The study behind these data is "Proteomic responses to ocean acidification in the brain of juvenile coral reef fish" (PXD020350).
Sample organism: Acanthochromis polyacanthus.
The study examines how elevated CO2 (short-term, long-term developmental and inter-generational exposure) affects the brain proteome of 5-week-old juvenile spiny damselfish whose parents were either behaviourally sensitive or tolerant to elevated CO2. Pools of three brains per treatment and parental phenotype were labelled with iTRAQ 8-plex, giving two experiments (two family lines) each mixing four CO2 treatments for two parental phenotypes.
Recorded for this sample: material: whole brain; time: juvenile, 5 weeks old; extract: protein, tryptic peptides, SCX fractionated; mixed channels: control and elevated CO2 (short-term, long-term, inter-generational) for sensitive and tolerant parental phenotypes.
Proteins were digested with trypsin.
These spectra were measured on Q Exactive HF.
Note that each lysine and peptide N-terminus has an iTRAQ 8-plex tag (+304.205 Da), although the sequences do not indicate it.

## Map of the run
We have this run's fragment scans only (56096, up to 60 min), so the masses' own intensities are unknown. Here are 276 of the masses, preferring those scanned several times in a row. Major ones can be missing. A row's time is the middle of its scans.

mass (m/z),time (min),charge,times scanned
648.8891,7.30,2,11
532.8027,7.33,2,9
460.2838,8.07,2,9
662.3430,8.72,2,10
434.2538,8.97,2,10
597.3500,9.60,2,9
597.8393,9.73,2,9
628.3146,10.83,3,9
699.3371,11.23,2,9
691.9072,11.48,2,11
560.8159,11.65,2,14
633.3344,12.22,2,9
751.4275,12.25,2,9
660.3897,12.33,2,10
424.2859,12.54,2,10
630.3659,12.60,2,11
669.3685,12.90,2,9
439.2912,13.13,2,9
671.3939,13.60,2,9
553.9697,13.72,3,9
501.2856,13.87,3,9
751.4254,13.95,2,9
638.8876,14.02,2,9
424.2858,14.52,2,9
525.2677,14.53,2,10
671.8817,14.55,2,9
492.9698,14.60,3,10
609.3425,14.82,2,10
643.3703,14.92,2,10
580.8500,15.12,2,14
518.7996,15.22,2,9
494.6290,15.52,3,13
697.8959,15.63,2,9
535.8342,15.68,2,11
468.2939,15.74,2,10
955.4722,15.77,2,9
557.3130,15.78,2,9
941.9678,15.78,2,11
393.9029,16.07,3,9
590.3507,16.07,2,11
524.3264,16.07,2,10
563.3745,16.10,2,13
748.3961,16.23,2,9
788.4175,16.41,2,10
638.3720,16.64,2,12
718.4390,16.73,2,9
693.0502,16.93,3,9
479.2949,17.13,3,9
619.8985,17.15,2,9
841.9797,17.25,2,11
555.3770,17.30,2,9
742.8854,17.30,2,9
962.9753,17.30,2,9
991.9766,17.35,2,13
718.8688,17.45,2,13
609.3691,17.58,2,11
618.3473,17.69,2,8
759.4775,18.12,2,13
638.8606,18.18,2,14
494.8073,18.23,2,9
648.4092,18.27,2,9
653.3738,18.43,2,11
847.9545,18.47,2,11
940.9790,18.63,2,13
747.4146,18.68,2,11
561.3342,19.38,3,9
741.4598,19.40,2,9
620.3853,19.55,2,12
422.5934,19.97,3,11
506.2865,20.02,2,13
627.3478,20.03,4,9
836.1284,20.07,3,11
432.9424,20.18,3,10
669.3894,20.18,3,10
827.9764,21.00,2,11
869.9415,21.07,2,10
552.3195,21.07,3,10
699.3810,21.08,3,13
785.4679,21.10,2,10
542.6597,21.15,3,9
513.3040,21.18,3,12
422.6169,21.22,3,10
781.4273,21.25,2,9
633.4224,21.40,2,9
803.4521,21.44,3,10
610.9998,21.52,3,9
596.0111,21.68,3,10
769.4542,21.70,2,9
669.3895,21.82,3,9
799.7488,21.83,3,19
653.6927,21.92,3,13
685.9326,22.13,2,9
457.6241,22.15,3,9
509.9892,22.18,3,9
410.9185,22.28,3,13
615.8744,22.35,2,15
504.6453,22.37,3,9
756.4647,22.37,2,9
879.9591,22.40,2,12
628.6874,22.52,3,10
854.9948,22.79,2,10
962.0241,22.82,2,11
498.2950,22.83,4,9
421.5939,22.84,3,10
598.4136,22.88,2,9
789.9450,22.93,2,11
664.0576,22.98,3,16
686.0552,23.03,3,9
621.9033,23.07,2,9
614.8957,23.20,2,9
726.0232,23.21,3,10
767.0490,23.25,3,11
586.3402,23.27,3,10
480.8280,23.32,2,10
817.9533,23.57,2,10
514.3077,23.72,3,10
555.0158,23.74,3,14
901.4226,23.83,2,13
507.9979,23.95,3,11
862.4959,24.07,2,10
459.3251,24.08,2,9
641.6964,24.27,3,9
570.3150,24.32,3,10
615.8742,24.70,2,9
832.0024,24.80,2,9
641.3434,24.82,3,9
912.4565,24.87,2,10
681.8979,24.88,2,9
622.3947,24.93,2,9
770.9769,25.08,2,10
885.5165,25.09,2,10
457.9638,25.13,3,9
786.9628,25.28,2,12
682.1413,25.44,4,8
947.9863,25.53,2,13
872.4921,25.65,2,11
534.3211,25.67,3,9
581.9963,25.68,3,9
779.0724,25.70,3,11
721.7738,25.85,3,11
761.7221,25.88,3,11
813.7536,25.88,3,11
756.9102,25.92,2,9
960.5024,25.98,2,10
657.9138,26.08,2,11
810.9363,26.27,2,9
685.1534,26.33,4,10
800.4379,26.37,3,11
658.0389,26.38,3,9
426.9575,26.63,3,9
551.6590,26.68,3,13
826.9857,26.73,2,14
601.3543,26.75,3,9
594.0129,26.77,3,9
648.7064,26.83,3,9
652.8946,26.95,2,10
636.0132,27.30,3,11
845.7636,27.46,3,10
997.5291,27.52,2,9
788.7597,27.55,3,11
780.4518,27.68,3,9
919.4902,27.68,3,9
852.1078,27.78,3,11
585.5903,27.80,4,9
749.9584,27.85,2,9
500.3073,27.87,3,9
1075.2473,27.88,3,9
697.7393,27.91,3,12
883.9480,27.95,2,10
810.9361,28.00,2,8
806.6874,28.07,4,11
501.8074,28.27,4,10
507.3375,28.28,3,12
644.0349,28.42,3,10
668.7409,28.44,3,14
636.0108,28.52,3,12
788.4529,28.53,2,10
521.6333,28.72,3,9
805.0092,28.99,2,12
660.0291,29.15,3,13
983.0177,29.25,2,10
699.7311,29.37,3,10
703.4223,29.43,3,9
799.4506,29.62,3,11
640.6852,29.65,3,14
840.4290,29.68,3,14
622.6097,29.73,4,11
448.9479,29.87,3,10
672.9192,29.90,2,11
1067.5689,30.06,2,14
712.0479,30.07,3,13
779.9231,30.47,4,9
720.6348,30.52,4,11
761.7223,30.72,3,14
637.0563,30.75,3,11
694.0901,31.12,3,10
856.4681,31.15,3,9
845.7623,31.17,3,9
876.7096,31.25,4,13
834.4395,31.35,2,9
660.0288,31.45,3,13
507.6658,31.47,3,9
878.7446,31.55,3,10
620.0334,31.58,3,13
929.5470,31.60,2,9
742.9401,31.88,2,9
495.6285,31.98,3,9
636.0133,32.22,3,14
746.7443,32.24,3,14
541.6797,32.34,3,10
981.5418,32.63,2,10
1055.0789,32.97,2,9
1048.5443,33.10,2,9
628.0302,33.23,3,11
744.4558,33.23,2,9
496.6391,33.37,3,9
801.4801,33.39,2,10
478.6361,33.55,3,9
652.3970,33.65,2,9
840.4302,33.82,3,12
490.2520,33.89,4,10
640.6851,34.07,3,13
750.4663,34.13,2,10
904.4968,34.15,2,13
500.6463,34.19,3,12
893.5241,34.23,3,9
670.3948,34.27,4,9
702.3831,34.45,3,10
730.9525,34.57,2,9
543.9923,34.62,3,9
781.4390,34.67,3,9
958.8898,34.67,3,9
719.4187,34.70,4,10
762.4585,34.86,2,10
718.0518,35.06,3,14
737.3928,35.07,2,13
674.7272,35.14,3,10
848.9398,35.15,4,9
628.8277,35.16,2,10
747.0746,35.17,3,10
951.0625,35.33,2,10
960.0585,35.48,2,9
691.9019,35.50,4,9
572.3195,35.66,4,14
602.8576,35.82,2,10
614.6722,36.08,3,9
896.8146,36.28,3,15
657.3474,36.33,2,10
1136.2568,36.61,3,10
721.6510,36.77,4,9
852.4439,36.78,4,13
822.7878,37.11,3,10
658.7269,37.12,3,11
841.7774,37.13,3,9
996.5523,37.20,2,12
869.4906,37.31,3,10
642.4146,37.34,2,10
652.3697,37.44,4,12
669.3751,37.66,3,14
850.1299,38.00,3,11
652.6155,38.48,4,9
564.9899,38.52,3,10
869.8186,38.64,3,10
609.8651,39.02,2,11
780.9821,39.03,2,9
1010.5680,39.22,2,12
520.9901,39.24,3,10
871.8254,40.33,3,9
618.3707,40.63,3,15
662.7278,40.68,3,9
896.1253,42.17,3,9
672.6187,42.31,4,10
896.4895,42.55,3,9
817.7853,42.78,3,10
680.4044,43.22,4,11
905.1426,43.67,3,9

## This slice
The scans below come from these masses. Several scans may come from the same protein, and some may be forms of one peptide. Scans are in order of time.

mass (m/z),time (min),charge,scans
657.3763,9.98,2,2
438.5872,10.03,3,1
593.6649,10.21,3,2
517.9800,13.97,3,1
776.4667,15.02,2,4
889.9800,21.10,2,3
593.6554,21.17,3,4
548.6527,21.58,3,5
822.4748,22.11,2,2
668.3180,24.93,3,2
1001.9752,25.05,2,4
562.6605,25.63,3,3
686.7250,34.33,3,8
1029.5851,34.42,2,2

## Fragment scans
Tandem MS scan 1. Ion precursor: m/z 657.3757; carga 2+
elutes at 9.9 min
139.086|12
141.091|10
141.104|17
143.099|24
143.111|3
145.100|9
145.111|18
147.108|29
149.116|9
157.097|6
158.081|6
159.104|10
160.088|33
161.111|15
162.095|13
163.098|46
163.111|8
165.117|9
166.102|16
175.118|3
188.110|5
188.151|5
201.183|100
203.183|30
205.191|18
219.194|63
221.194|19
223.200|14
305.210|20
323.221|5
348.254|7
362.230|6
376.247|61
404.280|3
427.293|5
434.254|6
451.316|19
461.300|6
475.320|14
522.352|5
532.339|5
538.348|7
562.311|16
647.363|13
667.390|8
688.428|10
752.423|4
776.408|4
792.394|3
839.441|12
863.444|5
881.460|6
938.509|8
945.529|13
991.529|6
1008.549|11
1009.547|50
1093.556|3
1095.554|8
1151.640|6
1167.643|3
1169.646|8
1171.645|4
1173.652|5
Interpreted peaks: 451.316 (y1 +K), 538.348 (y2 +S), 667.390 (y3 +E), 839.441 (y5 +GD), 938.509 (y6 +V), 376.247 (b1 +A), 475.320 (b2 +V), 532.339 (b3 +G), 647.363 (b4 +D), 776.408 (b5 +E), 863.444 (b6 +S), 348.254 (a1), 305.210 (tag ion)
Assignment: AVGDESK
Confidence: 0.99

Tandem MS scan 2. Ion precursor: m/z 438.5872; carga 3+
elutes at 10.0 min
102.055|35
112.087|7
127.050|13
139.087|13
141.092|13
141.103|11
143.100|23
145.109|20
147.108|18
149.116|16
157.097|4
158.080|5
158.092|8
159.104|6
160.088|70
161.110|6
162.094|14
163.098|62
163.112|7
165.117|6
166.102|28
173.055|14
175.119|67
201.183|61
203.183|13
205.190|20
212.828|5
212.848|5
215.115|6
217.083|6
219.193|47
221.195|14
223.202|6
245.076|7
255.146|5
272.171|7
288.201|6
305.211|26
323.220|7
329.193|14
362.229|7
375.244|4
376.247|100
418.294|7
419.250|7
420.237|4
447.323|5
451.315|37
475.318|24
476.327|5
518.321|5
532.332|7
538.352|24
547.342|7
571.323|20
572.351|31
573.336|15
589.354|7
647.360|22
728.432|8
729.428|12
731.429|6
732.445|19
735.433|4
Same neutral mass as scan 1, at another charge and at about the same time. Shared peaks include that scan's b1, b2, b3, b4, y1 and y2.
Interpreted peaks: 451.315 (y1 +K), 538.352 (y2 +S), 376.247 (b1 +A), 475.318 (b2 +V), 532.332 (b3 +G), 647.360 (b4 +D), 447.323 (a2), 102.055 (imm E), 305.211 (tag ion)
Assignment: AVGDESK
Confidence: 0.98

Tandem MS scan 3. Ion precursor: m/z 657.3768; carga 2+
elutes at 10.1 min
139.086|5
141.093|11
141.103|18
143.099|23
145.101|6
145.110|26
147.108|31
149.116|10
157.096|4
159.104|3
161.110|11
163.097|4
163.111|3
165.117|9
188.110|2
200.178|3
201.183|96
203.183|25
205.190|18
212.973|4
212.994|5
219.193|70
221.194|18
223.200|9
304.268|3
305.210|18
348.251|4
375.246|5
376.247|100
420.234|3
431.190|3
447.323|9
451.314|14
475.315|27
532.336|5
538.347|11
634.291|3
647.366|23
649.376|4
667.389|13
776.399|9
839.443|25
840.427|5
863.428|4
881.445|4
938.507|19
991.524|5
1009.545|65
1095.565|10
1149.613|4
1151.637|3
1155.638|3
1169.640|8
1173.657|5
The same neutral mass as scan 2, in a different charge state and at about the same time. Recurring here: that scan's b1, b2, b3, b4, y1 and y2.
Interpreted peaks: 451.314 (y1 +K), 538.347 (y2 +S), 667.389 (y3 +E), 839.443 (y5 +GD), 938.507 (y6 +V), 376.247 (b1 +A), 475.315 (b2 +V), 532.336 (b3 +G), 647.366 (b4 +D), 776.399 (b5 +E), 863.428 (b6 +S), 649.376 (y3-H2O), 348.251 (a1), 447.323 (a2), 305.210 (tag ion)
Assignment: AVGDESK
Confidence: 0.99

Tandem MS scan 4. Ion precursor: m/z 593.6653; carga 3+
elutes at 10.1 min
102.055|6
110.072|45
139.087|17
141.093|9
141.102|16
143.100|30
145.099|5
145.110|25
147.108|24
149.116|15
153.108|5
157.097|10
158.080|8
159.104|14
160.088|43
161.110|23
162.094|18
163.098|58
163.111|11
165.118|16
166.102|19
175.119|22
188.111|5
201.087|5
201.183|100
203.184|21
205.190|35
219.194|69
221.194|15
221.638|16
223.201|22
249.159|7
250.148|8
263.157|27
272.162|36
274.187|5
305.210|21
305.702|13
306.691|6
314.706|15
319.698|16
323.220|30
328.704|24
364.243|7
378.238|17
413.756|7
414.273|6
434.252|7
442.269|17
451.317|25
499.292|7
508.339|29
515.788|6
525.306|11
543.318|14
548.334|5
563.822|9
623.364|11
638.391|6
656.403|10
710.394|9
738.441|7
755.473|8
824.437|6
Interpreted peaks: 451.317 (y1 +K), 508.339 (y2 +G), 623.364 (y3 +D), 710.394 (y4 +S), 824.437 (y5 +N), 442.269 (b1 +H), 221.638 (b1^2+), 543.318 (b2 +T), 272.162 (b2^2+), 656.403 (b3 +I), 328.704 (b3^2+), 755.473 (b4 +V), 378.238 (b4^2+), 413.756 (b5^2+ +A), 525.306 (b2-H2O), 263.157 (b2-H2O^2+), 638.391 (b3-H2O), 319.698 (b3-H2O^2+), 414.273 (a1), 102.055 (imm E), 110.072 (imm H), 305.210 (tag ion)
Assignment: HTIVAENSDGK
Confidence: 0.99

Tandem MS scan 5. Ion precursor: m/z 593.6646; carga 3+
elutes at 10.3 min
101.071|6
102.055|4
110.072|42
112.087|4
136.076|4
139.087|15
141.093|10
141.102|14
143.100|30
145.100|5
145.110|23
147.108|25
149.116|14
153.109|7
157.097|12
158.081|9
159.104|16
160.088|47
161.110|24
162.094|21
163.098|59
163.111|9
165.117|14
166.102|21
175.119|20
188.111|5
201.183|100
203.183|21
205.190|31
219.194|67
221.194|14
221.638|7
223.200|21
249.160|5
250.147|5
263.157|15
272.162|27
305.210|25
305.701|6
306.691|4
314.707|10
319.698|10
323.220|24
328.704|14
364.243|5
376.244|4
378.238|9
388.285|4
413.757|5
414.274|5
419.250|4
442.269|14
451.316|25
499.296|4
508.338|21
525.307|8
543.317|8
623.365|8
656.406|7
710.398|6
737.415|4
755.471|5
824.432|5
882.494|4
The same precursor as scan 4 and at about the same time. Recurring here: scan 4's b4, b4^2+, b5^2+, y1, y2, y3, y4 and y5.
Interpreted peaks: 451.316 (y1 +K), 508.338 (y2 +G), 623.365 (y3 +D), 710.398 (y4 +S), 824.432 (y5 +N), 442.269 (b1 +H), 221.638 (b1^2+), 543.317 (b2 +T), 272.162 (b2^2+), 656.406 (b3 +I), 328.704 (b3^2+), 755.471 (b4 +V), 378.238 (b4^2+), 413.757 (b5^2+ +A), 525.307 (b2-H2O), 263.157 (b2-H2O^2+), 319.698 (b3-H2O^2+), 414.274 (a1), 102.055 (imm E), 110.072 (imm H), 305.210 (tag ion)
Assignment: HTIVAENSDGK
Confidence: 0.99

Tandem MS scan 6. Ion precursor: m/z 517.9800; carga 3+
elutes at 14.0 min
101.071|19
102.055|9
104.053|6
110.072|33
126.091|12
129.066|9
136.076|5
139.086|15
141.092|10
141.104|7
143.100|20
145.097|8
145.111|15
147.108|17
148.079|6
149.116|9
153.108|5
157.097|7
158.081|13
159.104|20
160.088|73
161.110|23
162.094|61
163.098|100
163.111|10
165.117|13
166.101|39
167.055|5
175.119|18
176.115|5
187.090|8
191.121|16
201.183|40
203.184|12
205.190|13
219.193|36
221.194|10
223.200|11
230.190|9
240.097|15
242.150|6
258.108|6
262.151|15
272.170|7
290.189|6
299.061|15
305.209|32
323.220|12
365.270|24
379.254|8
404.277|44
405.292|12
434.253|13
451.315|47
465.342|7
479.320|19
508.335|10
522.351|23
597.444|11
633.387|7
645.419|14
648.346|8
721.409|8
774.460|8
Interpreted peaks: 451.315 (y1 +K), 522.351 (y2 +A), 404.277 (b1 +V), 645.419 (b3 +LQ), 774.460 (b4 +E), 633.387 (y3-NH3), 101.071 (imm Q), 102.055 (imm E), 305.209 (tag ion)
Assignment: VLQEQQAK
Confidence: 0.90

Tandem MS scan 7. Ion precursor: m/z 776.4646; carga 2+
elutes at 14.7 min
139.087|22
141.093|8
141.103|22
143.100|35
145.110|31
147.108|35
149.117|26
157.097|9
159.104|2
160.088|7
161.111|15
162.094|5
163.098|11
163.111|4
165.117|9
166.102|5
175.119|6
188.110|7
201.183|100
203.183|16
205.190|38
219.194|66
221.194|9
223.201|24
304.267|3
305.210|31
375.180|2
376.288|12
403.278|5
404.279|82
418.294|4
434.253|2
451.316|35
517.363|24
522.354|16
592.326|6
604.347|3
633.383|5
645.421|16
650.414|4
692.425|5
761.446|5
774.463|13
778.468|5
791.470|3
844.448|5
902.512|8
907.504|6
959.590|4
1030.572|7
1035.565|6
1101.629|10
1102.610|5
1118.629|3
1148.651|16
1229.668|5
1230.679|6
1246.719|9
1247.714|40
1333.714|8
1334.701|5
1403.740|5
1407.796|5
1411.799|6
The same neutral mass as scan 6, in a different charge state. Recurring here: that scan's b1, b3, b4, y1 and y2.
Interpreted peaks: 451.316 (y1 +K), 522.354 (y2 +A), 650.414 (y3 +Q), 778.468 (y4 +Q), 907.504 (y5 +E), 1035.565 (y6 +Q), 1148.651 (y7 +L), 404.279 (b1 +V), 517.363 (b2 +L), 645.421 (b3 +Q), 774.463 (b4 +E), 902.512 (b5 +Q), 1030.572 (b6 +Q), 633.383 (y3-NH3), 761.446 (y4-NH3), 376.288 (a1), 305.210 (tag ion)
Assignment: VLQEQQAK
Confidence: 0.99

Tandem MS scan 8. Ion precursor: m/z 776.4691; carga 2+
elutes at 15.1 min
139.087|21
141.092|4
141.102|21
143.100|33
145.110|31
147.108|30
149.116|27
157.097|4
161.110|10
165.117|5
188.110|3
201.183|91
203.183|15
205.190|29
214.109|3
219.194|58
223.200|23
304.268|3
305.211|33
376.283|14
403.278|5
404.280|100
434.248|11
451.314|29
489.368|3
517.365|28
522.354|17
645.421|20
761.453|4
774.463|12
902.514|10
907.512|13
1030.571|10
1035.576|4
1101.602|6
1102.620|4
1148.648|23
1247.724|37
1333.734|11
Same neutral mass as scan 6, at another charge. Shared peaks include scan 6's b1, b3, b4, y1 and y2.
Interpreted peaks: 451.314 (y1 +K), 522.354 (y2 +A), 907.512 (y5 +EQQ), 1035.576 (y6 +Q), 1148.648 (y7 +L), 404.280 (b1 +V), 517.365 (b2 +L), 645.421 (b3 +Q), 774.463 (b4 +E), 902.514 (b5 +Q), 1030.571 (b6 +Q), 1101.602 (b7 +A), 761.453 (y4-NH3), 376.283 (a1), 489.368 (a2), 305.211 (tag ion)
Assignment: VLQEQQAK
Confidence: 0.99

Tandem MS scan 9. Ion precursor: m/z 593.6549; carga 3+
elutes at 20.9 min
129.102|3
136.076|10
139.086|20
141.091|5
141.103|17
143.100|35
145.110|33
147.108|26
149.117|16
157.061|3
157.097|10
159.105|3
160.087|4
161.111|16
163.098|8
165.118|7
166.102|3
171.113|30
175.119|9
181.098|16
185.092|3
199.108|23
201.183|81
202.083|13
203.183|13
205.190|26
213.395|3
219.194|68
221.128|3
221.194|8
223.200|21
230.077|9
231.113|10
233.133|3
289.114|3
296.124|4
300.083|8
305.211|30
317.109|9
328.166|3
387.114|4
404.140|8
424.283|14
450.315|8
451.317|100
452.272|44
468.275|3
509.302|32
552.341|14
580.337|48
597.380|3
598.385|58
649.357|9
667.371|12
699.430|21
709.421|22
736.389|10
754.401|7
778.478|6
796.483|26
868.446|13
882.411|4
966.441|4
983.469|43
Interpreted peaks: 451.317 (y1 +K), 598.385 (y2 +F), 699.430 (y3 +T), 796.483 (y4 +P), 509.302 (b2 +FG), 580.337 (b3 +A), 667.371 (b4 +S), 754.401 (b5 +S), 868.446 (b6 +N), 983.469 (b7 +D), 778.478 (y4-H2O), 649.357 (b4-H2O), 736.389 (b5-H2O), 966.441 (b7-NH3), 424.283 (a1), 552.341 (a3), 171.113 (int PT-CO), 181.098 (int PT-H2O), 199.108 (int PT), 202.083 (int SN), 230.077 (int ND), 289.114 (int SSN), 317.109 (int SND), 404.140 (int SSND), 305.211 (tag ion)
Assignment: FGASSNDPTFK
Confidence: 0.99

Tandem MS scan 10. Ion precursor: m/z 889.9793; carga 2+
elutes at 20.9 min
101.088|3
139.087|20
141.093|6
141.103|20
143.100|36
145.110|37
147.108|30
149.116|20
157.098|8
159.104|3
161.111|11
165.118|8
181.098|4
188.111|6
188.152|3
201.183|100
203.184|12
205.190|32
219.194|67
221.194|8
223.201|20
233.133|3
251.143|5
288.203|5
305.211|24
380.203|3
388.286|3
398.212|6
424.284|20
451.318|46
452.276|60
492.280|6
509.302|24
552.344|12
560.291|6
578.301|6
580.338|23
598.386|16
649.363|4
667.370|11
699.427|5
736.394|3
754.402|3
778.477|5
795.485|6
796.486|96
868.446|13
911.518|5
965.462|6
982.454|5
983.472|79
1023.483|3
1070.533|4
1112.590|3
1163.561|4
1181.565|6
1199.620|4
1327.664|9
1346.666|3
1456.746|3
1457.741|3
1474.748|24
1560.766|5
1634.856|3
The same neutral mass as scan 9, at another charge and at about the same time. The peaks in common include that scan's b4, b5, b6, b7, y1, y2, y3 and y4.
Interpreted peaks: 451.318 (y1 +K), 598.386 (y2 +F), 699.427 (y3 +T), 796.486 (y4 +P), 911.518 (y5 +D), 1112.590 (y7 +SN), 1199.620 (y8 +S), 452.276 (b1 +F), 509.302 (b2 +G), 580.338 (b3 +A), 667.370 (b4 +S), 754.402 (b5 +S), 868.446 (b6 +N), 983.472 (b7 +D), 1181.565 (b9 +PT), 778.477 (y4-H2O), 649.363 (b4-H2O), 736.394 (b5-H2O), 965.462 (b7-H2O), 1163.561 (b9-H2O), 424.284 (a1), 552.344 (a3), 305.211 (tag ion)
Assignment: FGASSNDPTFK
Confidence: 0.99

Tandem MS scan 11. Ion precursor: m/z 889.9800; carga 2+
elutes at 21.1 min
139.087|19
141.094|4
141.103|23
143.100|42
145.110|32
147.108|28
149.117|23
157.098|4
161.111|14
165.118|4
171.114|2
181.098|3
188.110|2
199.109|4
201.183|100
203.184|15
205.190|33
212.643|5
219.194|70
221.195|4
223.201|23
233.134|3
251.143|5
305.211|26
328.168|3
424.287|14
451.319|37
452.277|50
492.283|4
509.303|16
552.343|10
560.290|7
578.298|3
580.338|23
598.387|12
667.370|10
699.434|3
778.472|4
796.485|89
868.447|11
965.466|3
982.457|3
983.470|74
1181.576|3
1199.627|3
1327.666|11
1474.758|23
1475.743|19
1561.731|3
The same precursor as scan 10 and at about the same time. Recurring here: scan 10's b6, b7, b9, y1, y2, y3, y4 and y8.
Interpreted peaks: 451.319 (y1 +K), 598.387 (y2 +F), 699.434 (y3 +T), 796.485 (y4 +P), 1199.627 (y8), 1327.666 (y10 +GA), 452.277 (b1 +F), 509.303 (b2 +G), 580.338 (b3 +A), 667.370 (b4 +S), 868.447 (b6 +SN), 983.470 (b7 +D), 1181.576 (b9 +PT), 778.472 (y4-H2O), 965.466 (b7-H2O), 424.287 (a1), 552.343 (a3), 171.114 (int PT-CO), 181.098 (int PT-H2O), 199.109 (int PT), 305.211 (tag ion)
Assignment: FGASSNDPTFK
Confidence: 0.99

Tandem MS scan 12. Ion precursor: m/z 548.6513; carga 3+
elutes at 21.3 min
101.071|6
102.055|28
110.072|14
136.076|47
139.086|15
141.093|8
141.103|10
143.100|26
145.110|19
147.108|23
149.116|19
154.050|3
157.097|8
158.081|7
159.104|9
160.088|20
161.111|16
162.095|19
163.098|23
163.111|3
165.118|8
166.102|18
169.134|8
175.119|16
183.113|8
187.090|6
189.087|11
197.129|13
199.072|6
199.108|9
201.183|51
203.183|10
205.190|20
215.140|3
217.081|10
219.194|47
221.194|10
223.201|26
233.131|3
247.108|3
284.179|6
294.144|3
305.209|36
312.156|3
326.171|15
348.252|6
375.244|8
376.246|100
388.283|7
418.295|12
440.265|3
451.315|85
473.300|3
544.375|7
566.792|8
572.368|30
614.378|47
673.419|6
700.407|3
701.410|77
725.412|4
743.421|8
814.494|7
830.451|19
Interpreted peaks: 451.315 (y1 +K), 614.378 (y2 +Y), 743.421 (y3 +E), 830.451 (y4 +S), 376.246 (b1 +A), 473.300 (b2 +P), 572.368 (b3 +V), 701.410 (b4 +E), 814.494 (b5 +I), 725.412 (y3-H2O), 348.252 (a1), 544.375 (a3), 673.419 (a4), 326.171 (int PVE), 102.055 (imm E), 136.076 (imm Y), 305.209 (tag ion)
Assignment: APVEISEYK
Confidence: 0.99

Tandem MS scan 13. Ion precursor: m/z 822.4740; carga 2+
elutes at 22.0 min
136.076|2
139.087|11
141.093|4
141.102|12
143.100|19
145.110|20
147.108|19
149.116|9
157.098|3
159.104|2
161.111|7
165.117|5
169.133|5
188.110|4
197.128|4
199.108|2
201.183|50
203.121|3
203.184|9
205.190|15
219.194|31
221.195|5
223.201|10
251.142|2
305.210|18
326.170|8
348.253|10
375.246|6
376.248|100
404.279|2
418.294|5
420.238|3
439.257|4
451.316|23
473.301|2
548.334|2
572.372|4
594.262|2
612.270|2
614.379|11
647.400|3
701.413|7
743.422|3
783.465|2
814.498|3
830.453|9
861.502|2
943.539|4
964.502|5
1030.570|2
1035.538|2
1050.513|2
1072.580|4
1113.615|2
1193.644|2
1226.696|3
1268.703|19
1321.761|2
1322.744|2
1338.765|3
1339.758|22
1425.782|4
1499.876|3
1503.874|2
The same neutral mass as scan 12, at another charge. The peaks in common include that scan's b2, b3, b4, b5, y1, y2, y3 and y4.
Interpreted peaks: 451.316 (y1 +K), 614.379 (y2 +Y), 743.422 (y3 +E), 830.453 (y4 +S), 943.539 (y5 +I), 1072.580 (y6 +E), 1268.703 (y8 +PV), 376.248 (b1 +A), 473.301 (b2 +P), 572.372 (b3 +V), 701.413 (b4 +E), 814.498 (b5 +I), 1030.570 (b7 +SE), 1193.644 (b8 +Y), 348.253 (a1), 326.170 (int PVE), 439.257 (int PVEI), 136.076 (imm Y), 305.210 (tag ion)
Assignment: APVEISEYK
Confidence: 0.99
Likely also present: ATAVVDGQFK (2+, m/z 822.48): 548.334 (b3), 647.400 (b4), 783.465 (y4), 861.502 (b6)

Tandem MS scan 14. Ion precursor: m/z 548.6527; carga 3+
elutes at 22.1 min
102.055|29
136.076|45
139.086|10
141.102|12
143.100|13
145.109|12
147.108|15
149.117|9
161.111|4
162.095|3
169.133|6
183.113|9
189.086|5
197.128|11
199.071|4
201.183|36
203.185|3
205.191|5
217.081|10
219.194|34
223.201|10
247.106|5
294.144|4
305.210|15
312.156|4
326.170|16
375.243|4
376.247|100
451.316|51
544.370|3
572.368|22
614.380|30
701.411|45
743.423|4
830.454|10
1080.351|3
The same neutral mass as scan 13, at another charge and at about the same time. The peaks in common include scan 13's b1, b3, b4, y1, y2, y3 and y4.
Interpreted peaks: 451.316 (y1 +K), 614.380 (y2 +Y), 743.423 (y3 +E), 830.454 (y4 +S), 376.247 (b1 +A), 572.368 (b3 +PV), 701.411 (b4 +E), 544.370 (a3), 169.133 (int PV-CO), 189.086 (int SE-CO), 197.128 (int PV), 199.071 (int SE-H2O), 217.081 (int SE), 326.170 (int PVE), 102.055 (imm E), 136.076 (imm Y), 305.210 (tag ion)
Assignment: APVEISEYK
Confidence: 0.99

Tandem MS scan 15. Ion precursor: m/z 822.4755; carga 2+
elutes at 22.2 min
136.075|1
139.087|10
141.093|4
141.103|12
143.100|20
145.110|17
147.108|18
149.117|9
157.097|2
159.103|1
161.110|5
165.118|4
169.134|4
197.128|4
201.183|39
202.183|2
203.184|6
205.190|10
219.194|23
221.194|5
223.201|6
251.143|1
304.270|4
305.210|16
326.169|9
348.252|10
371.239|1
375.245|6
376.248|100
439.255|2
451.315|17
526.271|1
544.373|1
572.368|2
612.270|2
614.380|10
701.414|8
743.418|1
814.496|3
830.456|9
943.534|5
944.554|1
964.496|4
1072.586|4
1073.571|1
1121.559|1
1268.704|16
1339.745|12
The same neutral mass as scan 14, in a different charge state and at about the same time. The peaks in common include scan 14's b1, b3, b4, y1, y2, y3 and y4.
Interpreted peaks: 451.315 (y1 +K), 614.380 (y2 +Y), 743.418 (y3 +E), 830.456 (y4 +S), 943.534 (y5 +I), 1072.586 (y6 +E), 1268.704 (y8 +PV), 376.248 (b1 +A), 572.368 (b3 +PV), 701.414 (b4 +E), 814.496 (b5 +I), 348.252 (a1), 544.373 (a3), 169.134 (int PV-CO), 197.128 (int PV), 326.169 (int PVE), 439.255 (int PVEI), 136.075 (imm Y), 305.210 (tag ion)
Assignment: APVEISEYK
Confidence: 0.99

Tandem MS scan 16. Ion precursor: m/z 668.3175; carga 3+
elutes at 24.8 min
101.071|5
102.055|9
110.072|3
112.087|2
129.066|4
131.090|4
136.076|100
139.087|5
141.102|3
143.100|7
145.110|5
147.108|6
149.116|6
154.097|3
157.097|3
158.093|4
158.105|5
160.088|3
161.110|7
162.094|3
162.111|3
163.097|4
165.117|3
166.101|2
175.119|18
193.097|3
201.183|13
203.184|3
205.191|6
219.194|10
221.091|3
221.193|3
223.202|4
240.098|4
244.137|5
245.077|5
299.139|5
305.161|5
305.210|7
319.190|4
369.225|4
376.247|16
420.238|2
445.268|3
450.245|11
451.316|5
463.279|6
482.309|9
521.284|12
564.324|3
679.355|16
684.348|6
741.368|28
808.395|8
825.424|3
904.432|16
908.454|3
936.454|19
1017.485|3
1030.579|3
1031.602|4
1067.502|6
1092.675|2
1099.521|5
Interpreted peaks: 175.119 (y1 +R), 450.245 (y4 +GAF), 521.284 (y5 +A), 684.348 (y6 +Y), 741.368 (y7 +G), 904.432 (y8 +Y), 1067.502 (y9 +Y), 376.247 (b1 +A), 463.279 (b2 +S), 564.324 (b3 +T), 679.355 (b4 +D), 808.395 (b5 +E), 936.454 (b6 +Q), 1099.521 (b7 +Y), 158.093 (y1-NH3), 305.161 (y2-NH3), 445.268 (b2-H2O), 129.066 (int AG), 193.097 (int YG-CO), 221.091 (int YG), 245.077 (int DE), 101.071 (imm Q), 102.055 (imm E), 112.087 (imm R-NH3), 136.076 (imm Y), 305.210 (tag ion)
Assignment: ASTDEQYYGYAGAFR
Confidence: 0.99

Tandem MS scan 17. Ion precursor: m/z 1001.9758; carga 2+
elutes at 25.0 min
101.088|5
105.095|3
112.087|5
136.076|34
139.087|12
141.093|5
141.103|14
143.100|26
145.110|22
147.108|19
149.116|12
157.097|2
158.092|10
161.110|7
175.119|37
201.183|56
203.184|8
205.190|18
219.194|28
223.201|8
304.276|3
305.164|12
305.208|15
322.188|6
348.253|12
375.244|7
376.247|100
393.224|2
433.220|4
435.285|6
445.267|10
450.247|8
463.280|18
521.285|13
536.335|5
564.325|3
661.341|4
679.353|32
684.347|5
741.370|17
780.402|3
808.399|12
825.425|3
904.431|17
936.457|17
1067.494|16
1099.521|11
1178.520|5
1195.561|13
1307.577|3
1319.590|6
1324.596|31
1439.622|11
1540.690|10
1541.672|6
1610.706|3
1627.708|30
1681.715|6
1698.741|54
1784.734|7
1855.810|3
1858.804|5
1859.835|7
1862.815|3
The same neutral mass as scan 16, in a different charge state and at about the same time. Shared peaks include scan 16's b7, y1, y4, y5, y6, y7, y8 and y9.
Interpreted peaks: 175.119 (y1 +R), 322.188 (y2 +F), 393.224 (y3 +A), 450.247 (y4 +G), 521.285 (y5 +A), 684.347 (y6 +Y), 741.370 (y7 +G), 904.431 (y8 +Y), 1067.494 (y9 +Y), 1195.561 (y10 +Q), 1324.596 (y11 +E), 1439.622 (y12 +D), 1540.690 (y13 +T), 1627.708 (y14 +S), 376.247 (b1 +A), 463.280 (b2 +S), 564.325 (b3 +T), 679.353 (b4 +D), 808.399 (b5 +E), 936.457 (b6 +Q), 1099.521 (b7 +Y), 1319.590 (b9 +YG), 1610.706 (b12 +YAG), 158.092 (y1-NH3), 305.164 (y2-NH3), 433.220 (y4-NH3), 1178.520 (y10-NH3), 1307.577 (y11-NH3), 445.267 (b2-H2O), 661.341 (b4-H2O), 348.253 (a1), 435.285 (a2), 536.335 (a3), 780.402 (a5), 112.087 (imm R-NH3), 136.076 (imm Y)
Assignment: ASTDEQYYGYAGAFR
Confidence: 0.99

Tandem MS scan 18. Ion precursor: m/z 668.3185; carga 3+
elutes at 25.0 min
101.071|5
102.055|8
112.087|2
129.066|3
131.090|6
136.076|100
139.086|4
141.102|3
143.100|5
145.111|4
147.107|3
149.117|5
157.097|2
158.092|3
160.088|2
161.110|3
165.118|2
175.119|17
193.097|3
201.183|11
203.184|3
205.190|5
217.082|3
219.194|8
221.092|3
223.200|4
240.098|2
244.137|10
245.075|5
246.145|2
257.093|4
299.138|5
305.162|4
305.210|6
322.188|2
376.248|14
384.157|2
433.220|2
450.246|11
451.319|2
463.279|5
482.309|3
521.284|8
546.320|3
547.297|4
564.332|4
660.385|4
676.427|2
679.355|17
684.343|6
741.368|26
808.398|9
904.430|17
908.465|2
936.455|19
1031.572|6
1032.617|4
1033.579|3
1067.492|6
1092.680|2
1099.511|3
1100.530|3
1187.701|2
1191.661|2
The same precursor as scan 16 and at about the same time. Recurring here: that scan's b7, y1, y4, y5, y6, y7, y8 and y9.
Interpreted peaks: 175.119 (y1 +R), 322.188 (y2 +F), 450.246 (y4 +GA), 521.284 (y5 +A), 684.343 (y6 +Y), 741.368 (y7 +G), 904.430 (y8 +Y), 1067.492 (y9 +Y), 376.248 (b1 +A), 463.279 (b2 +S), 564.332 (b3 +T), 679.355 (b4 +D), 808.398 (b5 +E), 936.455 (b6 +Q), 1099.511 (b7 +Y), 158.092 (y1-NH3), 305.162 (y2-NH3), 433.220 (y4-NH3), 546.320 (b3-H2O), 908.465 (a6), 129.066 (int AG), 193.097 (int YG-CO), 217.082 (int TD), 221.092 (int YG), 245.075 (int DE), 384.157 (int YYG), 101.071 (imm Q), 102.055 (imm E), 112.087 (imm R-NH3), 136.076 (imm Y), 305.210 (tag ion)
Assignment: ASTDEQYYGYAGAFR
Confidence: 0.99

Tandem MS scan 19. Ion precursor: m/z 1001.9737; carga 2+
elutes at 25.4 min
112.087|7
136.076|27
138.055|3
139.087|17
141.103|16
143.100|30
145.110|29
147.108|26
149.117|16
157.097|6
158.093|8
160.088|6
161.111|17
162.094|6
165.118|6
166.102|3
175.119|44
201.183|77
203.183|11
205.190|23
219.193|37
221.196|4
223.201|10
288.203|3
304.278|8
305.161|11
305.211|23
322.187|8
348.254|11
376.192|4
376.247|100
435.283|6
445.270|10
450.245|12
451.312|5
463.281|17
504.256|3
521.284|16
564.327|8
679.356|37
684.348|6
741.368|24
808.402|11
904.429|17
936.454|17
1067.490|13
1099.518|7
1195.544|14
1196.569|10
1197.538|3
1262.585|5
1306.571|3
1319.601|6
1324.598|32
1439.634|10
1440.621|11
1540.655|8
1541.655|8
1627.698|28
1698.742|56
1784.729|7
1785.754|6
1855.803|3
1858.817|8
Same neutral mass as scan 18, in a different charge state and at about the same time. The peaks in common include that scan's y1, y2, y4, y5, y6, y7, y8 and y9.
Interpreted peaks: 175.119 (y1 +R), 322.187 (y2 +F), 450.245 (y4 +GA), 521.284 (y5 +A), 684.348 (y6 +Y), 741.368 (y7 +G), 904.429 (y8 +Y), 1067.490 (y9 +Y), 1195.544 (y10 +Q), 1324.598 (y11 +E), 1439.634 (y12 +D), 1540.655 (y13 +T), 1627.698 (y14 +S), 376.247 (b1 +A), 463.281 (b2 +S), 564.327 (b3 +T), 679.356 (b4 +D), 808.402 (b5 +E), 936.454 (b6 +Q), 1099.518 (b7 +Y), 1262.585 (b8 +Y), 1319.601 (b9 +G), 158.093 (y1-NH3), 305.161 (y2-NH3), 376.192 (y3-NH3), 504.256 (y5-NH3), 1306.571 (y11-H2O), 445.270 (b2-H2O), 348.254 (a1), 435.283 (a2), 112.087 (imm R-NH3), 136.076 (imm Y), 305.211 (tag ion), 1541.655 (y13 M+1)
Assignment: ASTDEQYYGYAGAFR
Confidence: 0.99

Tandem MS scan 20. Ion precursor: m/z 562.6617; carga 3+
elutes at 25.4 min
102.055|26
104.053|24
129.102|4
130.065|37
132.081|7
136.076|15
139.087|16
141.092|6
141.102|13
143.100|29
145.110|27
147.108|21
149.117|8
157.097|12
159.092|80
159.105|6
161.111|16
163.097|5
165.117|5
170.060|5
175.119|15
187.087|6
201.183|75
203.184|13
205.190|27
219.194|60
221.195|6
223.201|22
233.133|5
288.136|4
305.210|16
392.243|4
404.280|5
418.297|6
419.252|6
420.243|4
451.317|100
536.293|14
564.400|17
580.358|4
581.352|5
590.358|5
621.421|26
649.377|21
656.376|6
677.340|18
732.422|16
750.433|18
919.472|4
Interpreted peaks: 451.317 (y1 +K), 564.400 (y2 +L), 621.421 (y3 +G), 392.243 (b1 +S), 536.293 (b3 +SG), 649.377 (b4 +L), 750.433 (b5 +T), 732.422 (b5-H2O), 102.055 (imm E), 159.092 (imm W), 305.210 (tag ion)
Assignment: SSGLTWEGLK
Confidence: 0.99

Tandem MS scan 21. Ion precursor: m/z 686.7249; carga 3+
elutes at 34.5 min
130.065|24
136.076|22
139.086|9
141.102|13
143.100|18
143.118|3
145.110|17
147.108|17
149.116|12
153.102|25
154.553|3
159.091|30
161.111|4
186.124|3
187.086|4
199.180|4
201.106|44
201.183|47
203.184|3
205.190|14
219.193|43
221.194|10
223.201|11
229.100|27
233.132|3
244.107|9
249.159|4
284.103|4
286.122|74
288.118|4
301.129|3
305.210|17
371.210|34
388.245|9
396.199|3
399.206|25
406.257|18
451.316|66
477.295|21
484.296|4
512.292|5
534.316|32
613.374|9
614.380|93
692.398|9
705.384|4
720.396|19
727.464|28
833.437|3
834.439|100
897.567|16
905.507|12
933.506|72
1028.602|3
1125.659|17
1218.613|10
Interpreted peaks: 451.316 (y1 +K), 614.380 (y2 +Y), 727.464 (y3 +I), 897.567 (y5 +GL), 1028.602 (y6 +M), 1125.659 (y7 +P), 406.257 (b1 +T), 477.295 (b2 +A), 534.316 (b3 +G), 720.396 (b4 +W), 834.439 (b5 +N), 933.506 (b6 +V), 1218.613 (b9 +PMG), 692.398 (a4), 905.507 (a6), 201.106 (int PM-CO), 229.100 (int PM), 244.107 (int GW), 286.122 (int PMG), 301.129 (int WN), 399.206 (int PMGL), 136.076 (imm Y), 159.091 (imm W), 305.210 (tag ion)
Assignment: TAGWNVPMGLIYK
Confidence: 0.99

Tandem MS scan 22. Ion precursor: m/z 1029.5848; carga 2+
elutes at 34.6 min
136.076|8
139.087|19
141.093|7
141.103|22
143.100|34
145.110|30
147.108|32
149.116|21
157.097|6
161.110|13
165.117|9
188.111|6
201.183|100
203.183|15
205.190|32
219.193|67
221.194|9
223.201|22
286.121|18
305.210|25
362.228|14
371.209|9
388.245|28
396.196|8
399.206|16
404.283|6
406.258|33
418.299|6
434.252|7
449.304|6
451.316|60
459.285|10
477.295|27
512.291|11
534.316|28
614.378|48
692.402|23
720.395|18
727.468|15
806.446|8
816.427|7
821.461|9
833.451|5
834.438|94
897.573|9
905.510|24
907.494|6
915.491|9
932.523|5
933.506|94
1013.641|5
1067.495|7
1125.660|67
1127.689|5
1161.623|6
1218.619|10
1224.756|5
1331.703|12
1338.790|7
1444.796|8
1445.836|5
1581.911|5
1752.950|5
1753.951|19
The same neutral mass as scan 21, at another charge and at about the same time. Recurring here: scan 21's b5, b6, b9, y1, y2, y3, y5 and y7.
Interpreted peaks: 451.316 (y1 +K), 614.378 (y2 +Y), 727.468 (y3 +I), 897.573 (y5 +GL), 1125.660 (y7 +PM), 406.258 (b1 +T), 477.295 (b2 +A), 534.316 (b3 +G), 720.395 (b4 +W), 834.438 (b5 +N), 933.506 (b6 +V), 1218.619 (b9 +PMG), 1331.703 (b10 +L), 1444.796 (b11 +I), 459.285 (b2-H2O), 816.427 (b5-H2O), 915.491 (b6-H2O), 449.304 (a2), 692.402 (a4), 806.446 (a5), 905.510 (a6), 286.121 (int PMG), 399.206 (int PMGL), 512.291 (int PMGLI), 136.076 (imm Y), 305.210 (tag ion)
Assignment: TAGWNVPMGLIYK
Confidence: 0.99

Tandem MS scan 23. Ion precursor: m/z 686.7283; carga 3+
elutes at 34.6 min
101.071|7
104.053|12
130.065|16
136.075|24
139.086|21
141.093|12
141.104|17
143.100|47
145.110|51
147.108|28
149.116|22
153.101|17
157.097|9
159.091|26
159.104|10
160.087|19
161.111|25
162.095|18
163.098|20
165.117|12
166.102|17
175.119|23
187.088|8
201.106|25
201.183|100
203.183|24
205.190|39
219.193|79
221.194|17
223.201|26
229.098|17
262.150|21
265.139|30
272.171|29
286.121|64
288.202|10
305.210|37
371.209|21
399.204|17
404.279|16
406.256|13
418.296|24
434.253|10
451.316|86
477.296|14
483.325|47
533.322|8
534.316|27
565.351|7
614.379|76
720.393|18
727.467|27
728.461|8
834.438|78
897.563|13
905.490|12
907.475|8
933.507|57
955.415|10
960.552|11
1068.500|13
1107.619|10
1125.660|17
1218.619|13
The same neutral mass as scan 22, in a different charge state and at about the same time. Recurring here: that scan's b5, b6, b9, y1, y2, y3, y5 and y7.
Interpreted peaks: 451.316 (y1 +K), 614.379 (y2 +Y), 727.467 (y3 +I), 897.563 (y5 +GL), 1125.660 (y7 +PM), 406.256 (b1 +T), 477.296 (b2 +A), 534.316 (b3 +G), 720.393 (b4 +W), 834.438 (b5 +N), 933.507 (b6 +V), 1218.619 (b9 +PMG), 286.121 (int PMG), 399.204 (int PMGL), 104.053 (imm M), 136.075 (imm Y), 159.091 (imm W), 305.210 (tag ion)
Assignment: TAGWNVPMGLIYK
Confidence: 0.99

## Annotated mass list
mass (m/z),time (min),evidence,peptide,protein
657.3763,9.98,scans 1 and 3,AVGDESK,Serotransferrin (A0A3Q1FJK2)
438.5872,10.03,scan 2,AVGDESK,Serotransferrin (A0A3Q1FJK2)
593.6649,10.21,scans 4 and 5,HTIVAENSDGK,Serotransferrin (A0A3Q1FJK2)
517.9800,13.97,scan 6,VLQEQQAK,Serotransferrin (A0A3Q1FJK2)
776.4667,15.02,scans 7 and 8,VLQEQQAK,Serotransferrin (A0A3Q1FJK2)
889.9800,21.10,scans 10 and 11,FGASSNDPTFK,Serotransferrin (A0A3Q1FJK2)
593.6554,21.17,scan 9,FGASSNDPTFK,Serotransferrin (A0A3Q1FJK2)
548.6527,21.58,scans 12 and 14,APVEISEYK,Serotransferrin (A0A3Q1FJK2)
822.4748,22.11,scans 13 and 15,APVEISEYK,Serotransferrin (A0A3Q1FJK2)
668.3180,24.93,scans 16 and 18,ASTDEQYYGYAGAFR,Serotransferrin (A0A3Q1FJK2)
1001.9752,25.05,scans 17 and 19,ASTDEQYYGYAGAFR,Serotransferrin (A0A3Q1FJK2)
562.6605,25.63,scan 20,SSGLTWEGLK,Serotransferrin (A0A3Q1FJK2)
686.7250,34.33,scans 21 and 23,TAGWNVPMGLIYK,Serotransferrin (A0A3Q1FJK2)
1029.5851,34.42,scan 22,TAGWNVPMGLIYK,Serotransferrin (A0A3Q1FJK2)

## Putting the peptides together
- Scans 1, 2, 3, 4, 5, 6, 7, 8, 9, 10, 11, 12, 13, 14, 15, 16, 17, 18, 19, 20, 21, 22 and 23: 8 peptides of Serotransferrin (A0A3Q1FJK2). These scans cover residues 439-448, 460-472, 507-513, 516-530, 544-554, 575-583 and 608-626 of its 699 residues.